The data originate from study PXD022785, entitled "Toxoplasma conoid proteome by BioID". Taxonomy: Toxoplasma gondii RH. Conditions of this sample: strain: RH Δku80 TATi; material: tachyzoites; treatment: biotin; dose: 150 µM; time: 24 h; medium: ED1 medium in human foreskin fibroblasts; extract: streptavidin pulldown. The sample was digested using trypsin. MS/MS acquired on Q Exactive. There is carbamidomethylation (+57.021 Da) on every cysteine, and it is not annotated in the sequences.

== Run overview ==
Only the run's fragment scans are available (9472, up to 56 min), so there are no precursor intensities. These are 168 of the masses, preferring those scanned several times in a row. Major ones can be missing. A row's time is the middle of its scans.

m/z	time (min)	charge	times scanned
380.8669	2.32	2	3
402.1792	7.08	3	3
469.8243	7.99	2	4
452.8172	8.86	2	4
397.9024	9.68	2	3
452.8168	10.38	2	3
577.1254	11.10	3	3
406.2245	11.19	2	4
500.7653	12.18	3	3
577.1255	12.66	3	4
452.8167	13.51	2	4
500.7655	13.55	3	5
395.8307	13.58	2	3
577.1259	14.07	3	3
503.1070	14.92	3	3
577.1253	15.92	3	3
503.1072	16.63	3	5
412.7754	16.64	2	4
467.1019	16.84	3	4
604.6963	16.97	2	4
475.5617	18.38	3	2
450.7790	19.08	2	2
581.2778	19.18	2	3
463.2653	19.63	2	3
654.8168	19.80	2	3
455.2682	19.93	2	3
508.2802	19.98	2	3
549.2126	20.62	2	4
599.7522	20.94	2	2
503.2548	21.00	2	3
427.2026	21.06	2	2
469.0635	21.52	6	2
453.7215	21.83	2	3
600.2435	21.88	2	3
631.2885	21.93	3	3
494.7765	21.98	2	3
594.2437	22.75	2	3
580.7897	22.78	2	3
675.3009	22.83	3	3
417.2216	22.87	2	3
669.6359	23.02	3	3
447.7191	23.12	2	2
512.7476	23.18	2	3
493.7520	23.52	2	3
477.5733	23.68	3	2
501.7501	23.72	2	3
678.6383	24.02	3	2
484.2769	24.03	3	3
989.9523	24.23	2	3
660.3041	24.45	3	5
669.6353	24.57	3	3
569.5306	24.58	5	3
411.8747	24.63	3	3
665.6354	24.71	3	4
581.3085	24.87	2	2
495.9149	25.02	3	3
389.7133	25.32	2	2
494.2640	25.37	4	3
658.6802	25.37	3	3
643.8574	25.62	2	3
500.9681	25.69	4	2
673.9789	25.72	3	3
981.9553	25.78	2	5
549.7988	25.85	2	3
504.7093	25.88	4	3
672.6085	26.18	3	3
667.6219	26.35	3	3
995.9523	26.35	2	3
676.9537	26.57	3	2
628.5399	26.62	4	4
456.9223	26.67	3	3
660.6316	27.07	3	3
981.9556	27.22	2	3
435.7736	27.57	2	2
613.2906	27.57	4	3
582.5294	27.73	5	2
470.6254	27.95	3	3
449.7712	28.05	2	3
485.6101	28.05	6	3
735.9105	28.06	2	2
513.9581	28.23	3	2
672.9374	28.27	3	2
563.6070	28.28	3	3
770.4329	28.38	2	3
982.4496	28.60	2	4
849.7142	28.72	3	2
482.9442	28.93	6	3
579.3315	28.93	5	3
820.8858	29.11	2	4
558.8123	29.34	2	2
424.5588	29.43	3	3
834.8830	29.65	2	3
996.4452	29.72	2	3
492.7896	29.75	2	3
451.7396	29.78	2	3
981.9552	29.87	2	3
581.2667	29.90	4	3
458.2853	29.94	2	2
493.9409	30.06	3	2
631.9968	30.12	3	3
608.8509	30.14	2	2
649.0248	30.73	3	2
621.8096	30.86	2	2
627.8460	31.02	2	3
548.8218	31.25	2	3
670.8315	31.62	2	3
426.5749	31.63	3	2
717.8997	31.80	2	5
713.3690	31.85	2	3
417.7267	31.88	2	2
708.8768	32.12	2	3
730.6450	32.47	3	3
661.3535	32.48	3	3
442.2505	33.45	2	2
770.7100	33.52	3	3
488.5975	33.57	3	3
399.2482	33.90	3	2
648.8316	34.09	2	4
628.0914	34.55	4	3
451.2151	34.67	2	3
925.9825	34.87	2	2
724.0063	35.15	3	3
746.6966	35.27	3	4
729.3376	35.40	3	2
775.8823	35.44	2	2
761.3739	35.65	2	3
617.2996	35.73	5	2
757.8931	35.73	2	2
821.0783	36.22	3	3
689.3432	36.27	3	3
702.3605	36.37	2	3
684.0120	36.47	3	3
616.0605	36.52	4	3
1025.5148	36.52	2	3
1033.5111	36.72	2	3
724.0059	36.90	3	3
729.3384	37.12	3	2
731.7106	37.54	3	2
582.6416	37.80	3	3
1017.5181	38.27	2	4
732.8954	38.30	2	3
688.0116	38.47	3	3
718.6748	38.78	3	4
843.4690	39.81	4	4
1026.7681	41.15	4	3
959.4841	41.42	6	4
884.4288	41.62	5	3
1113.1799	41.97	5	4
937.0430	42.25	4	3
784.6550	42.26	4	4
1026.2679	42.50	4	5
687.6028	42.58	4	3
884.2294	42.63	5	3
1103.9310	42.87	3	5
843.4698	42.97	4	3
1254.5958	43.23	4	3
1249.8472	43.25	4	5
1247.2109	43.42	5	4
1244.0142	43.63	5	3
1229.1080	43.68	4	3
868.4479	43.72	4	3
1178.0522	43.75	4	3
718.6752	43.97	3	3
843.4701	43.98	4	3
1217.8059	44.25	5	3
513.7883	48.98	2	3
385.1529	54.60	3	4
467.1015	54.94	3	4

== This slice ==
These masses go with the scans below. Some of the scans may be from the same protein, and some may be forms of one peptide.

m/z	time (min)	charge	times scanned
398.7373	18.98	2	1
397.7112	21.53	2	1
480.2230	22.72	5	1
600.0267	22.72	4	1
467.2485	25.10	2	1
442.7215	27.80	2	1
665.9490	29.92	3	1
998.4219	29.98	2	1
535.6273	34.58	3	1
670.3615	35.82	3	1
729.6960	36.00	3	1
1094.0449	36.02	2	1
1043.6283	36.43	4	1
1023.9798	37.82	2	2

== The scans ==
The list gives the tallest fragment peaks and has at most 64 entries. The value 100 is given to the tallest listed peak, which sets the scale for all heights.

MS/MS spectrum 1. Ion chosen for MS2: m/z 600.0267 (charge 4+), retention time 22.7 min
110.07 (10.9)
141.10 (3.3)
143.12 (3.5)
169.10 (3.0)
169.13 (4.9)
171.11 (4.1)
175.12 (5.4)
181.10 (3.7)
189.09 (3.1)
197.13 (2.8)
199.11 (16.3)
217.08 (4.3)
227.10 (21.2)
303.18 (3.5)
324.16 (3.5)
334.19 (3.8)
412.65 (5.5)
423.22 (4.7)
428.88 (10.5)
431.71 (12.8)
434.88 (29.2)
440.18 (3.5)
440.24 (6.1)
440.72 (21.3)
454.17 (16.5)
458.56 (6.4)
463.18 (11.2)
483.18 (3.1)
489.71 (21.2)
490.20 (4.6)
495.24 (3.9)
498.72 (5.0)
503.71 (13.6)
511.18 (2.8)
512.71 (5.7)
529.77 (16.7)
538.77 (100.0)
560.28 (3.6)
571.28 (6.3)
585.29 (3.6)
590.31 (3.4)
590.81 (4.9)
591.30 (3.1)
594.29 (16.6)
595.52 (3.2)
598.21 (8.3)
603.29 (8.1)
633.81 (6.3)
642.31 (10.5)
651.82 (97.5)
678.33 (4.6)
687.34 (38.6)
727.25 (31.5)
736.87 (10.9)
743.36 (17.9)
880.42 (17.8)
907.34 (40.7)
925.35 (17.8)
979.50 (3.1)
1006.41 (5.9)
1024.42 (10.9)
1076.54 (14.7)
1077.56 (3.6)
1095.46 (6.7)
Possible sequences:
#1 SEEHDEPTVAPEPVHTAMHQR | firm
From: Inner membrane complex protein 20 (BN1205_019390, B9Q6D5)
Assignments: 110.07 Imm-H; 141.10 internal AP-CO; 143.12 internal VA-CO; 169.10 internal AP; 169.13 internal PV-CO; 171.11 internal VA; 175.12 y1; 181.10 internal PT-H2O; 189.09 a2; 197.13 internal PV; 199.11 internal PT; 217.08 b2; 227.10 internal EP; 303.18 y2; 324.16 internal PEP; 334.19 internal PVH; 412.65 b7++; 423.22 internal PEPV; 431.71 y7-H2O++; 434.88 y11+++; 440.24 y3; 440.72 y7++; 454.17 b8-H2O++; 458.56 y12+++; 463.18 b8++; 483.18 b4; 503.71 b9-H2O++; 511.18 internal EEHD; 512.71 b9++; 529.77 y9-H2O++; 538.77 y9++; 560.28 internal PEPVH; 571.28 y4; 594.29 y10-H2O++; 595.52 p-H2O++++; 598.21 b5; 603.29 y10++; 642.31 y5; 651.82 y11++; 678.33 y12-H2O++; 687.34 y12++; 727.25 b6; 736.87 y13++; 743.36 y6; 880.42 y7; 907.34 b8-H2O; 925.35 b8; 1006.41 b9-H2O; 1024.42 b9; 1076.54 y9; 1095.46 b10

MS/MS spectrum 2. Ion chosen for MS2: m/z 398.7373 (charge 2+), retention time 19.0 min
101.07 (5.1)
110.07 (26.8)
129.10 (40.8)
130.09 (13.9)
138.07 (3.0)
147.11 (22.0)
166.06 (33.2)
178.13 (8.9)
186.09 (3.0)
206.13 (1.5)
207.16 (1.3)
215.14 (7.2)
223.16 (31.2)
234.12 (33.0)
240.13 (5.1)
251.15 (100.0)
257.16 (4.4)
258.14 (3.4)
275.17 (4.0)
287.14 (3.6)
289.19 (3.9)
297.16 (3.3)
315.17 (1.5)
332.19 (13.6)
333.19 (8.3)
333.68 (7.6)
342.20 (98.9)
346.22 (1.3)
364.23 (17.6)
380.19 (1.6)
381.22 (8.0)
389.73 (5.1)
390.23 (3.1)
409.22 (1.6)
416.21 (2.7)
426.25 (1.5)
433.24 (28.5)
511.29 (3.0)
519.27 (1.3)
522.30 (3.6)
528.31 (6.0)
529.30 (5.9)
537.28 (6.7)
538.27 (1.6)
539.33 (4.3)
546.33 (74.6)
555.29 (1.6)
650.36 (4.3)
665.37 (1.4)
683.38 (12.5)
Possible sequences:
#1 LHLTGQK | firm
From: Small ribosomal subunit protein uS17 (BN1205_067990, B9PMU7)
Assignments: 101.07 Imm-Q; 110.07 Imm-H; 129.10 y1-H2O; 130.09 y1-NH3; 147.11 y1; 186.09 internal GQ; 215.14 internal LT; 223.16 a2; 251.15 b2; 257.16 y2-H2O; 258.14 y2-NH3; 275.17 y2; 287.14 internal TGQ; 315.17 y3-NH3; 332.19 y3; 333.19 y6-H2O++; 333.68 y6-NH3++; 342.20 y6++; 346.22 b3-H2O; 364.23 b3; 389.73 p-H2O++; 390.23 p-NH3++; 409.22 internal HLTG; 416.21 y4-NH3; 433.24 y4; 522.30 b5; 528.31 y5-H2O; 546.33 y5; 650.36 b6; 665.37 y6-H2O; 683.38 y6

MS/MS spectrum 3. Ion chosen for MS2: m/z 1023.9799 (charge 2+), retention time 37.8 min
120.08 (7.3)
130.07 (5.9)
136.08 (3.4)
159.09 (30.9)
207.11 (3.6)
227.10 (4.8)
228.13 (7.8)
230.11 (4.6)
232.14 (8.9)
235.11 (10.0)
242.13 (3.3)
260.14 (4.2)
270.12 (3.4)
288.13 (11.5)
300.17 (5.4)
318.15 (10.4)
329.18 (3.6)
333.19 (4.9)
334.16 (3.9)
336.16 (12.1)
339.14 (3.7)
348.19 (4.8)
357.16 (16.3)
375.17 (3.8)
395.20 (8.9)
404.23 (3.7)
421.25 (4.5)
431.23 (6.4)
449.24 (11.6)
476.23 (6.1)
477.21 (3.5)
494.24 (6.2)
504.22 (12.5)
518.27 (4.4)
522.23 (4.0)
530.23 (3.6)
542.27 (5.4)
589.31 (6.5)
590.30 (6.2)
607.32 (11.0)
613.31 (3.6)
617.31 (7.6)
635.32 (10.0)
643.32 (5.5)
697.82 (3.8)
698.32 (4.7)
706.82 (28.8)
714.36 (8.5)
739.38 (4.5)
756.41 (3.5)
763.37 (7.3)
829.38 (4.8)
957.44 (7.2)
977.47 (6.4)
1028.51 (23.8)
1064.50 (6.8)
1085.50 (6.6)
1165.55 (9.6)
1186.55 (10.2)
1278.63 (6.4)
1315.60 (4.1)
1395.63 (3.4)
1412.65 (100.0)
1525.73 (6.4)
Possible sequences:
#1 WTSFLPETQQDTAFYGR | firm
From: Inner membrane complex protein 20 (BN1205_019390, B9Q6D5)
Assignments: 120.08 Imm-F; 136.08 Imm-Y; 159.09 Imm-W; 207.11 internal SF-CO; 227.10 internal PE; 230.11 internal TQ; 232.14 y2; 235.11 internal SF; 260.14 a2; 270.12 b2-H2O; 288.13 b2; 318.15 internal TSF-H2O; 336.16 internal TSF; 348.19 internal SFL; 357.16 b3-H2O; 375.17 b3; 395.20 y3; 449.24 internal TSFL; 494.24 a4; 504.22 b4-H2O; 522.23 b4; 542.27 y4; 607.32 a5; 613.31 y5; 617.31 b5-H2O; 635.32 b5; 697.82 y12-H2O++; 698.32 y12-NH3++; 706.82 y12++; 714.36 y6; 763.37 y13++; 829.38 y7; 957.44 y8; 1085.50 y9; 1186.55 y10; 1315.60 y11; 1395.63 y12-NH3; 1412.65 y12; 1525.73 y13

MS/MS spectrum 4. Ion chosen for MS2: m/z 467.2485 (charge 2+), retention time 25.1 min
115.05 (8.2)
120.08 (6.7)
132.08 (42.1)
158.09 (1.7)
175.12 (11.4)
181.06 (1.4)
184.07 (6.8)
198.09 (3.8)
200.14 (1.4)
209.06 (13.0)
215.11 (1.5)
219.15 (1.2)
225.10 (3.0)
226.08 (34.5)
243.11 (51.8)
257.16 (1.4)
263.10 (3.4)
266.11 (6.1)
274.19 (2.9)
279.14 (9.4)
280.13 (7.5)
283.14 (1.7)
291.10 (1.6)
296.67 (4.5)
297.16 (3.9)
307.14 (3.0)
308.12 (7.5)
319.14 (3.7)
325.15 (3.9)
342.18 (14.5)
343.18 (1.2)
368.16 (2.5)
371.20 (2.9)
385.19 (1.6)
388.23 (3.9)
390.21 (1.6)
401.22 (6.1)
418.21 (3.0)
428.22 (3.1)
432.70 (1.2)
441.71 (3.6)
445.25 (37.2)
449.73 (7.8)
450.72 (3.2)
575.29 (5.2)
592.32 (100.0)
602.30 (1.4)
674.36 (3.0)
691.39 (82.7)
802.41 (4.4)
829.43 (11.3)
Possible sequences:
#1 NQVFGNVR | firm
From: Small ribosomal subunit protein uS17 (BN1205_067990, B9PMU7)
Assignments: 120.08 Imm-F; 158.09 y1-NH3; 175.12 y1; 215.11 a2; 225.10 b2-H2O; 226.08 b2-NH3; 243.11 b2; 257.16 y2-NH3; 274.19 y2; 296.67 y5++; 319.14 internal FGN; 325.15 b3-NH3; 342.18 b3; 371.20 y3-NH3; 388.23 y3; 418.21 internal VFGN; 428.22 y4-NH3; 445.25 y4; 575.29 y5-NH3; 592.32 y5; 674.36 y6-NH3; 691.39 y6; 802.41 y7-NH3

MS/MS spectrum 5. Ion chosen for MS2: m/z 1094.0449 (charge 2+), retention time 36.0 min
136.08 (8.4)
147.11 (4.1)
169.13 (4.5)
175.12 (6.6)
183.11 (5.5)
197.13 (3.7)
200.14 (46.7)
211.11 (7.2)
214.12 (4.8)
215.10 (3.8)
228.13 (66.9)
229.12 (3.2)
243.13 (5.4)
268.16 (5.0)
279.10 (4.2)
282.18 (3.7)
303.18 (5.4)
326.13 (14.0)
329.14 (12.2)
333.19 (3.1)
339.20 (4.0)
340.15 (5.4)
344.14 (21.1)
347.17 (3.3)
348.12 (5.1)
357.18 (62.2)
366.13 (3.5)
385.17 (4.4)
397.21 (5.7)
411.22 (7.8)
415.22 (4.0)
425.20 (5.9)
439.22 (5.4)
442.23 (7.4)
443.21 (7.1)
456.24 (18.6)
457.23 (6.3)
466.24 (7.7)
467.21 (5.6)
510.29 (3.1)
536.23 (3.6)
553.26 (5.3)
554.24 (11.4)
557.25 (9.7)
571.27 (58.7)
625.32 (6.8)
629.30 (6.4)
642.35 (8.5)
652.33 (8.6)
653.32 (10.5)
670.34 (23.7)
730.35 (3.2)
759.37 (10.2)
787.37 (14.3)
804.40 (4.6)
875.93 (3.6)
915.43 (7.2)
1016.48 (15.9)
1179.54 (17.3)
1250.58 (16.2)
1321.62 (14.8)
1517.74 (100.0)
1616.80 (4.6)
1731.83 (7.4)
Possible sequences:
#1 NIEVDVPVAAYTQGTYYQR | good
From: Inner membrane complex protein 20 (BN1205_019390, B9Q6D5)
Assignments: 136.08 Imm-Y; 169.13 internal VP-CO; 175.12 y1; 197.13 internal VP; 200.14 a2; 211.11 b2-NH3; 215.10 internal VD; 228.13 b2; 229.12 internal EV; 243.13 internal IE; 268.16 internal PVA; 303.18 y2; 326.13 internal EVD-H2O; 339.20 internal PVAA; 340.15 b3-NH3; 344.14 internal EVD; 357.18 b3; 411.22 internal VDVP; 439.22 b4-NH3; 443.21 internal EVDV; 456.24 b4; 466.24 y3; 553.26 b5-H2O; 554.24 b5-NH3; 571.27 b5; 629.30 y4; 642.35 a6; 652.33 b6-H2O; 653.32 b6-NH3; 670.34 b6; 730.35 y5; 759.37 y13++; 787.37 y6; 915.43 y7; 1016.48 y8; 1179.54 y9; 1250.58 y10; 1321.62 y11; 1517.74 y13; 1616.80 y14; 1731.83 y15

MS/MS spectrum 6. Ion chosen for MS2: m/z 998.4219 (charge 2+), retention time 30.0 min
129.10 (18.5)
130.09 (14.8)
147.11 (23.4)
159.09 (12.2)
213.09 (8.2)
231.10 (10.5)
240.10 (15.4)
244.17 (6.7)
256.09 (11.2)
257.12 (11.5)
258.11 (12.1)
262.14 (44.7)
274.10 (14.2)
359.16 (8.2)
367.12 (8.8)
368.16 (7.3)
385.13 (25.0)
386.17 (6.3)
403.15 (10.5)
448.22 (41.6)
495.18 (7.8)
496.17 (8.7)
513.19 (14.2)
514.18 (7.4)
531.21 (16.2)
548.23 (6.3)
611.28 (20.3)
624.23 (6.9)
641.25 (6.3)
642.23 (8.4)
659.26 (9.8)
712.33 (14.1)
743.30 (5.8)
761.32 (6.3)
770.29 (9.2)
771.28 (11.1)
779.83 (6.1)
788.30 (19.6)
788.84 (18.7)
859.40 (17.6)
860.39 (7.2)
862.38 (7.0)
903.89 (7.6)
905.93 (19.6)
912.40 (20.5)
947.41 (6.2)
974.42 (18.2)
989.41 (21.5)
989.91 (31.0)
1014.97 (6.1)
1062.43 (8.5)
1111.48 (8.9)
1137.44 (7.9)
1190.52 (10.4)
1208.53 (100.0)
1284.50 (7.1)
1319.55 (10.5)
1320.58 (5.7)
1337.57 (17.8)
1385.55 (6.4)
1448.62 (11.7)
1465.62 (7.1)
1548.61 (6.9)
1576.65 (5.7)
Possible sequences:
#1 GDTEQQEPHDFTYWDK | firm
From: Inner membrane complex protein 20 (BN1205_019390, B9Q6D5)
Assignments: 129.10 y1-H2O; 130.09 y1-NH3; 147.11 y1; 159.09 Imm-W; 213.09 internal TE-H2O; 231.10 internal TE; 240.10 internal EQ-H2O; 256.09 b3-H2O; 257.12 internal QQ; 258.11 internal EQ; 262.14 y2; 274.10 b3; 359.16 internal TEQ; 368.16 internal EQQ-H2O; 385.13 b4-H2O; 386.17 internal EQQ; 403.15 b4; 448.22 y3; 513.19 b5-H2O; 514.18 b5-NH3; 531.21 b5; 611.28 y4; 641.25 b6-H2O; 642.23 b6-NH3; 659.26 b6; 712.33 y5; 761.32 internal PHDFTY; 770.29 b7-H2O; 771.28 b7-NH3; 788.30 b7; 788.84 y12-NH3++; 859.40 y6; 903.89 y14-NH3++; 912.40 y14++; 974.42 y7; 989.41 p-H2O++; 989.91 p-NH3++; 1111.48 y8; 1137.44 b10; 1190.52 y9-H2O; 1208.53 y9; 1284.50 b11; 1319.55 y10-H2O; 1337.57 y10; 1385.55 b12; 1448.62 y11-NH3; 1465.62 y11; 1548.61 b13; 1576.65 y12-NH3

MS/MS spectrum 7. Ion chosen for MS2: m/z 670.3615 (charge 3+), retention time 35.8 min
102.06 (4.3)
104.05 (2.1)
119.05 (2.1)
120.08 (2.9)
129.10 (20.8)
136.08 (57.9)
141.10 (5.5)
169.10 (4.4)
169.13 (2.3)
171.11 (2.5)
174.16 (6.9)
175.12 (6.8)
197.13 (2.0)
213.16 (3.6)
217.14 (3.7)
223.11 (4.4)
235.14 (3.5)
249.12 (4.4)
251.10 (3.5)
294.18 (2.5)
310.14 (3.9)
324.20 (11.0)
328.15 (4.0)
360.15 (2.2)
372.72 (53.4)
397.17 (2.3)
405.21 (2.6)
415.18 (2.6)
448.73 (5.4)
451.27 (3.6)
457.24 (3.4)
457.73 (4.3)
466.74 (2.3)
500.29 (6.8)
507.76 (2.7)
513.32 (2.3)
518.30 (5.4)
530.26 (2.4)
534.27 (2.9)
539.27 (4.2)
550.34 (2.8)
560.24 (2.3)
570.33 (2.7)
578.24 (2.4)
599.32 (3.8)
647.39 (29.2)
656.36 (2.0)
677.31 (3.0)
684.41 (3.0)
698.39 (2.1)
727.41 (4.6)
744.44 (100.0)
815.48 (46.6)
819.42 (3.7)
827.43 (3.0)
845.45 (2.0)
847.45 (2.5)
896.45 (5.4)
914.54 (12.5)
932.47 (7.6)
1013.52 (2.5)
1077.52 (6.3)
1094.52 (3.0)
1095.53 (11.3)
Possible sequences:
#1 EFKLPTESYVAPPVYIR | firm
From: Inner membrane complex protein 20 (BN1205_019390, B9Q6D5)
Assignments: 102.06 a1; 120.08 Imm-F; 136.08 Imm-Y; 141.10 internal AP-CO; 169.10 internal AP; 169.13 internal PV-CO; 171.11 internal VA; 175.12 y1; 197.13 internal PV; 223.11 internal SY-CO; 249.12 a2; 251.10 internal SY; 294.18 internal PPV; 310.14 internal PTE-H2O; 324.20 y5++; 328.15 internal PTE; 372.72 y6++; 405.21 b3; 415.18 internal PTES; 451.27 y3; 457.24 internal PPVY; 457.73 b8-H2O++; 466.74 b8++; 500.29 b4-H2O; 518.30 b4; 539.27 b9-H2O++; 550.34 y4; 570.33 internal PPVYI; 578.24 internal PTESY; 647.39 y5; 677.31 internal PTESYV; 698.39 b6-H2O; 727.41 y6-NH3; 744.44 y6; 815.48 y7; 827.43 b7-H2O; 845.45 b7; 914.54 y8; 932.47 b8; 1077.52 b9-H2O; 1095.53 b9

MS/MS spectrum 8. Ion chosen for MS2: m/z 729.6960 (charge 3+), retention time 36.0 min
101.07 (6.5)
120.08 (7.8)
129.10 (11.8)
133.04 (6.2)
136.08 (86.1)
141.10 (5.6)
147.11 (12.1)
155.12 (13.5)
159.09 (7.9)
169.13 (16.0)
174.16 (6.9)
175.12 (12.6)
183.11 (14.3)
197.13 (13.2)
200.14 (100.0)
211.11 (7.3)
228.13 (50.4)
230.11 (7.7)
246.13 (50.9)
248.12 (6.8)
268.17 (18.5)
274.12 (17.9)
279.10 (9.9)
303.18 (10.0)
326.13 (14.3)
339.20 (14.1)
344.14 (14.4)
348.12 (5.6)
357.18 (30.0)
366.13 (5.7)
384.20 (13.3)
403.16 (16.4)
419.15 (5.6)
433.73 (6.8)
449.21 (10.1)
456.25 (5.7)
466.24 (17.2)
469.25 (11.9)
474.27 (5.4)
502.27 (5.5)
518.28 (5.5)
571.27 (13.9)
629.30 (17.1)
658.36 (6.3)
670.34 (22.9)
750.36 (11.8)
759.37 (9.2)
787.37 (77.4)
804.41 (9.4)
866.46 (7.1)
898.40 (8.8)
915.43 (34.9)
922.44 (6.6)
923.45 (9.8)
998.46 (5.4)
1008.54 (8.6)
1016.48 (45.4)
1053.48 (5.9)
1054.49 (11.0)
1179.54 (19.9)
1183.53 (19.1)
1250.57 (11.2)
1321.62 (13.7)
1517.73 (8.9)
The same neutral mass as scan 5, at another charge and at about the same time. Shared peaks include that scan's y6, y7, y8, y9, y10, y11, y13 and y13++.
Possible sequences:
#1 NIEVDVPVAAYTQGTYYQR | firm
From: Inner membrane complex protein 20 (BN1205_019390, B9Q6D5)
Assignments: 101.07 Imm-Q; 136.08 Imm-Y; 169.13 internal VP-CO; 175.12 y1; 197.13 internal VP; 200.14 a2; 211.11 b2-NH3; 228.13 b2; 230.11 internal TQ; 268.17 internal PVA; 303.18 y2; 326.13 internal EVD-H2O; 339.20 internal PVAA; 344.14 internal EVD; 357.18 b3; 449.21 y3-NH3; 456.25 b4; 466.24 y3; 502.27 internal PVAAY; 571.27 b5; 629.30 y4; 670.34 b6; 750.36 b7-NH3; 759.37 y13++; 787.37 y6; 866.46 b8; 898.40 y7-NH3; 915.43 y7; 998.46 y8-H2O; 1008.54 b10; 1016.48 y8; 1179.54 y9; 1250.57 y10; 1321.62 y11; 1517.73 y13

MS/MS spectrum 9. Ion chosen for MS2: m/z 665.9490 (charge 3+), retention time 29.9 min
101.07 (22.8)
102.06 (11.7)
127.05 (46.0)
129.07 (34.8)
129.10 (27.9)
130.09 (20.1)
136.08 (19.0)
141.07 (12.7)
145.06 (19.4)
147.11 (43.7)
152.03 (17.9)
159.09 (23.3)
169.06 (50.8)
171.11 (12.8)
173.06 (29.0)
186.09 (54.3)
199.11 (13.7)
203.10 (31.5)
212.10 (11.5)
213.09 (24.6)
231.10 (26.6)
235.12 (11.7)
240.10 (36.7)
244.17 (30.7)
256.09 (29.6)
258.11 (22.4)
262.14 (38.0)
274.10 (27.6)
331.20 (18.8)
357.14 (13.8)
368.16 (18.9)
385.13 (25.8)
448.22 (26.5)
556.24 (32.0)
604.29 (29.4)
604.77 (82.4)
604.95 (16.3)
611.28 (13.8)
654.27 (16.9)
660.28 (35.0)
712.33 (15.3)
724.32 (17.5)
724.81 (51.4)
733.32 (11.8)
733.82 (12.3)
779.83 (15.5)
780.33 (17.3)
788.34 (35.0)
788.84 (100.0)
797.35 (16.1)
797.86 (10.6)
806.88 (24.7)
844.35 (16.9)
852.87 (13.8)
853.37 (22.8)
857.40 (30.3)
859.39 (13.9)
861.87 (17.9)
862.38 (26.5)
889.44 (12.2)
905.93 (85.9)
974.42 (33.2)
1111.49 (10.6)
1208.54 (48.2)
The same neutral mass as scan 6, in a different charge state and at about the same time. Recurring here: scan 6's y2, y3, y4, y5, y6, y7, y8 and y9.
Possible sequences:
#1 GDTEQQEPHDFTYWDK | firm
From: Inner membrane complex protein 20 (BN1205_019390, B9Q6D5)
Assignments: 101.07 Imm-Q; 102.06 Imm-E; 129.10 y1-H2O; 130.09 y1-NH3; 136.08 Imm-Y; 145.06 a2; 147.11 y1; 159.09 Imm-W; 173.06 b2; 203.10 internal TE-CO; 213.09 internal TE-H2O; 231.10 internal TE; 235.12 internal PH; 240.10 internal EQ-H2O; 256.09 b3-H2O; 258.11 internal EQ; 262.14 y2; 274.10 b3; 385.13 b4-H2O; 448.22 y3; 556.24 y8++; 604.77 y9++; 611.28 y4; 712.33 y5; 724.32 y11-H2O++; 724.81 y11-NH3++; 733.32 y11++; 733.82 y11++ iso1; 788.34 y12-H2O++; 788.84 y12-NH3++; 797.35 y12++; 852.87 y13-H2O++; 853.37 y13-NH3++; 859.39 y6; 861.87 y13++; 862.38 y13++ iso1; 974.42 y7; 1111.49 y8; 1208.54 y9

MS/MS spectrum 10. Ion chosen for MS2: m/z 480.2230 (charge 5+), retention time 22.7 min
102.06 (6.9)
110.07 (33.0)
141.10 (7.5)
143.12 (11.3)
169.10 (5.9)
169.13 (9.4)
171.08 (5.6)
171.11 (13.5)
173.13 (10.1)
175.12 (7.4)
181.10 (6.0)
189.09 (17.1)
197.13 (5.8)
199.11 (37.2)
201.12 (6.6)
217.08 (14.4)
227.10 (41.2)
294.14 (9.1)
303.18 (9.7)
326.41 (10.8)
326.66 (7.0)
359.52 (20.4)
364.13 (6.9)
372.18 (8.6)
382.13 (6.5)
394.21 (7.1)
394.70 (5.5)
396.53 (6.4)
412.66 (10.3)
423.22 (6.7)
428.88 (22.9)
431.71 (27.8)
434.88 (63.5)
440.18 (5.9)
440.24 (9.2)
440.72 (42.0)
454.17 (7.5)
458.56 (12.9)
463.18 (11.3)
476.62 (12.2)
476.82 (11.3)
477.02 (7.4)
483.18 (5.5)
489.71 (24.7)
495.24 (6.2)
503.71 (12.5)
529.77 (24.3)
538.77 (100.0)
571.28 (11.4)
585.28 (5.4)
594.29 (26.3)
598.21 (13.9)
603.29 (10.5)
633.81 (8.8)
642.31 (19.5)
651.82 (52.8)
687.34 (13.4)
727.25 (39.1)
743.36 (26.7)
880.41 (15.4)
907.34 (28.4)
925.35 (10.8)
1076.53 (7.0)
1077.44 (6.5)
The same neutral mass as scan 1, in a different charge state and at about the same time. The peaks in common include that scan's y7++, y9, y9++, y10++, y11++, y11+++, y12++ and y12+++.
Possible sequences:
#1 SEEHDEPTVAPEPVHTAMHQR | firm
From: Inner membrane complex protein 20 (BN1205_019390, B9Q6D5)
Assignments: 102.06 Imm-E; 110.07 Imm-H; 141.10 internal AP-CO; 143.12 internal VA-CO; 169.10 internal AP; 169.13 internal PV-CO; 171.11 internal VA; 173.13 internal TV-CO; 175.12 y1; 181.10 internal PT-H2O; 189.09 a2; 197.13 internal PV; 199.11 internal PT; 201.12 internal TV; 217.08 b2; 227.10 internal EP; 294.14 y7+++; 303.18 y2; 359.52 y9+++; 364.13 b6++; 372.18 y6++; 382.13 internal EHD; 412.66 b7++; 423.22 internal PEPV; 431.71 y7-H2O++; 434.88 y11+++; 440.24 y3; 440.72 y7++; 454.17 b8-H2O++; 458.56 y12+++; 463.18 b8++; 476.62 p-H2O^5; 476.82 p-NH3^5; 477.02 p-NH3^5 iso1; 483.18 b4; 503.71 b9-H2O++; 529.77 y9-H2O++; 538.77 y9++; 571.28 y4; 594.29 y10-H2O++; 598.21 b5; 603.29 y10++; 642.31 y5; 651.82 y11++; 687.34 y12++; 727.25 b6; 743.36 y6; 880.41 y7; 907.34 b8-H2O; 925.35 b8; 1076.53 y9; 1077.44 b10-H2O

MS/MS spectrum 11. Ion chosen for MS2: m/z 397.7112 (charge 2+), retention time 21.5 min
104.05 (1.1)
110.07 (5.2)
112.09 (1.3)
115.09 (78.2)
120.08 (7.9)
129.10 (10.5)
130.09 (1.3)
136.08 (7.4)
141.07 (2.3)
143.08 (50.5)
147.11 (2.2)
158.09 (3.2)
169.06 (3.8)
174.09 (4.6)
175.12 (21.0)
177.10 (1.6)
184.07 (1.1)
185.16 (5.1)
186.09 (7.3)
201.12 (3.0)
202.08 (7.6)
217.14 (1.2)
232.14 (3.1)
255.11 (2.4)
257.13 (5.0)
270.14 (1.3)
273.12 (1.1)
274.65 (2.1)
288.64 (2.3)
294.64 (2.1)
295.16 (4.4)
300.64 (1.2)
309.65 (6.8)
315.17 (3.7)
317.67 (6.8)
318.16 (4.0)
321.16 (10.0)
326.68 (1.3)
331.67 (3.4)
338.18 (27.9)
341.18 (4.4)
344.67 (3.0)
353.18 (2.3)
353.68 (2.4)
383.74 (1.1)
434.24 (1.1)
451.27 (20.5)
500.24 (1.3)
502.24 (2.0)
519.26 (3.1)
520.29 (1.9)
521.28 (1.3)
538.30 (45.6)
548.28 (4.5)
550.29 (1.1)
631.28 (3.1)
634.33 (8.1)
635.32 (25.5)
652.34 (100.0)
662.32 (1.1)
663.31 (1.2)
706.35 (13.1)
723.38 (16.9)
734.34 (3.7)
Possible sequences:
#1 AANSLYR | firm
From: Inner membrane complex protein 20 (BN1205_019390, B9Q6D5)
Assignments: 112.09 Imm-R-NH3; 115.09 a2; 136.08 Imm-Y; 143.08 b2; 158.09 y1-NH3; 174.09 internal NS-CO; 175.12 y1; 184.07 internal NS-H2O; 186.09 internal AN; 201.12 internal SL; 202.08 internal NS; 255.11 internal ANS-H2O; 257.13 b3; 273.12 internal ANS; 315.17 internal NSL; 317.67 y5-H2O++; 318.16 y5-NH3++; 321.16 y2-NH3; 326.68 y5++; 338.18 y2; 353.18 y6-H2O++; 353.68 y6-NH3++; 434.24 y3-NH3; 451.27 y3; 520.29 y4-H2O; 538.30 y4; 634.33 y5-H2O; 635.32 y5-NH3; 652.34 y5; 706.35 y6-NH3; 723.38 y6

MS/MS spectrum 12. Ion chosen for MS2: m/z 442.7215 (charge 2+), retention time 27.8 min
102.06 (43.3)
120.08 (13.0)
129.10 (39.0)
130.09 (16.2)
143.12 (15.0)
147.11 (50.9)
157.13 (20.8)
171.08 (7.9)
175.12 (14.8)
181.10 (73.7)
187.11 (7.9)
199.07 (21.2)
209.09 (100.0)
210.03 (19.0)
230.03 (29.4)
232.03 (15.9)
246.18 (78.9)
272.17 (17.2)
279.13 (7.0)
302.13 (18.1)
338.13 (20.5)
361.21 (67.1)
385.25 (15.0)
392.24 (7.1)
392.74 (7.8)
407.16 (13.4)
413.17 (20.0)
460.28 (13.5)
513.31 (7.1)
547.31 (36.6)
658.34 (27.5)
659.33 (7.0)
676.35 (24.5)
Possible sequences:
#1 [Gln->pyro-Glu]-QPESVDVK | firm
From: Inner membrane complex protein 20 (BN1205_019390, B9Q6D5)
Assignments: 102.06 Imm-E; 129.10 y1-H2O; 130.09 y1-NH3; 147.11 y1; 181.10 a2; 187.11 internal SV; 209.09 b2; 246.18 y2; 302.13 internal SVD; 338.13 b3; 361.21 y3; 407.16 b4-H2O; 460.28 y4; 547.31 y5; 658.34 y6-H2O; 676.35 y6

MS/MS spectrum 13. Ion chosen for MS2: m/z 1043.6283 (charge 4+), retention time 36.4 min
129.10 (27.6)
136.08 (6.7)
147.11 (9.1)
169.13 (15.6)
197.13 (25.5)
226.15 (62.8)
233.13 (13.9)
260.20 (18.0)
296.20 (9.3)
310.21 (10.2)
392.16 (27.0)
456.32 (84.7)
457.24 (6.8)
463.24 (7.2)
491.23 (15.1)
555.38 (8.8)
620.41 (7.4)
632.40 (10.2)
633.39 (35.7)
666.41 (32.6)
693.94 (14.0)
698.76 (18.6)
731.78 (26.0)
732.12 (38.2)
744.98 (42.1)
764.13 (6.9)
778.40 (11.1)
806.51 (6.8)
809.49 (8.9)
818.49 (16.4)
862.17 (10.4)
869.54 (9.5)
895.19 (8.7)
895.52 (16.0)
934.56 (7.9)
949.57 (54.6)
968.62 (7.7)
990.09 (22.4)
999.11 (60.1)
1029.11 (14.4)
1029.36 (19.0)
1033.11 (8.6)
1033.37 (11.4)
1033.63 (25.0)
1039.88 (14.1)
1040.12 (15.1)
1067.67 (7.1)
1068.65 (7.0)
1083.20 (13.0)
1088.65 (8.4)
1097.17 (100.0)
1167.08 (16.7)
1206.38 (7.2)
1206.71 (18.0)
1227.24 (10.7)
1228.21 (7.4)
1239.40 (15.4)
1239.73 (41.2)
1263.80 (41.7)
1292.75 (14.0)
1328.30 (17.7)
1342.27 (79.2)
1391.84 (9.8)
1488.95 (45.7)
Possible sequences: unknown

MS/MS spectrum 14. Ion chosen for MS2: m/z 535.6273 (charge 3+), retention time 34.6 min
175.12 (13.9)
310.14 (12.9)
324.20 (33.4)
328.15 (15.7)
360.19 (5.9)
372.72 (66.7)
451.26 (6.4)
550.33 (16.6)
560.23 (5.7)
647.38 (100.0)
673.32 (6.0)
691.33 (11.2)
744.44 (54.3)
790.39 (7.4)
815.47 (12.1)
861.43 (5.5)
Compared with scan 7, the neutral mass is about 404.20 Da lighter. The peaks in common include that scan's y1, y3, y4, y5, y5++, y6, y6++ and y7. Moved by the same mass: scan 7's b9 to 691.33 (b6 here).
Possible sequences:
#1 LPTESYVAPPVYIR | firm
From: Inner membrane complex protein 20 (BN1205_019390, B9Q6D5)
Assignments: 175.12 y1; 310.14 internal PTE-H2O; 324.20 y5++; 328.15 internal PTE; 360.19 internal PVY; 372.72 y6++; 451.26 y3; 550.33 y4; 647.38 y5; 673.32 b6-H2O; 691.33 b6; 744.44 y6; 790.39 b7; 815.47 y7; 861.43 b8

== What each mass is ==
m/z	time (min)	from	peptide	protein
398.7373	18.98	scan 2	LHLTGQK	Small ribosomal subunit protein uS17 (B9PMU7)
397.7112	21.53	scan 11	AANSLYR	Inner membrane complex protein 20 (B9Q6D5)
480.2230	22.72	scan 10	SEEHDEPTVAPEPVHTAMHQR	Inner membrane complex protein 20 (B9Q6D5)
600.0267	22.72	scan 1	SEEHDEPTVAPEPVHTAMHQR	Inner membrane complex protein 20 (B9Q6D5)
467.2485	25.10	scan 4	NQVFGNVR	Small ribosomal subunit protein uS17 (B9PMU7)
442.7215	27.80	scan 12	[Gln->pyro-Glu]-QPESVDVK	Inner membrane complex protein 20 (B9Q6D5)
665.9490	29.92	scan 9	GDTEQQEPHDFTYWDK	Inner membrane complex protein 20 (B9Q6D5)
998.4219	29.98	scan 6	GDTEQQEPHDFTYWDK	Inner membrane complex protein 20 (B9Q6D5)
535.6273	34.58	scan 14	LPTESYVAPPVYIR	Inner membrane complex protein 20 (B9Q6D5)
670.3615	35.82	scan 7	EFKLPTESYVAPPVYIR	Inner membrane complex protein 20 (B9Q6D5)
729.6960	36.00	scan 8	NIEVDVPVAAYTQGTYYQR	Inner membrane complex protein 20 (B9Q6D5)
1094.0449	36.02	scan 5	NIEVDVPVAAYTQGTYYQR	Inner membrane complex protein 20 (B9Q6D5)
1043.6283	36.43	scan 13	unknown	-
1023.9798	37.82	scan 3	WTSFLPETQQDTAFYGR	Inner membrane complex protein 20 (B9Q6D5)

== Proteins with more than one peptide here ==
- Scans 1, 3, 5, 6, 7, 8, 9, 10, 11, 12 and 14: 8 peptides of Inner membrane complex protein 20 (BN1205_019390, B9Q6D5). These scans cover residues 73-93, 98-104, 125-140 and 153-213 of its 234 residues.
- Scans 2 and 4: 2 peptides of Small ribosomal subunit protein uS17 (BN1205_067990, B9PMU7). These scans cover residues 24-30 and 148-155 of its 161 residues.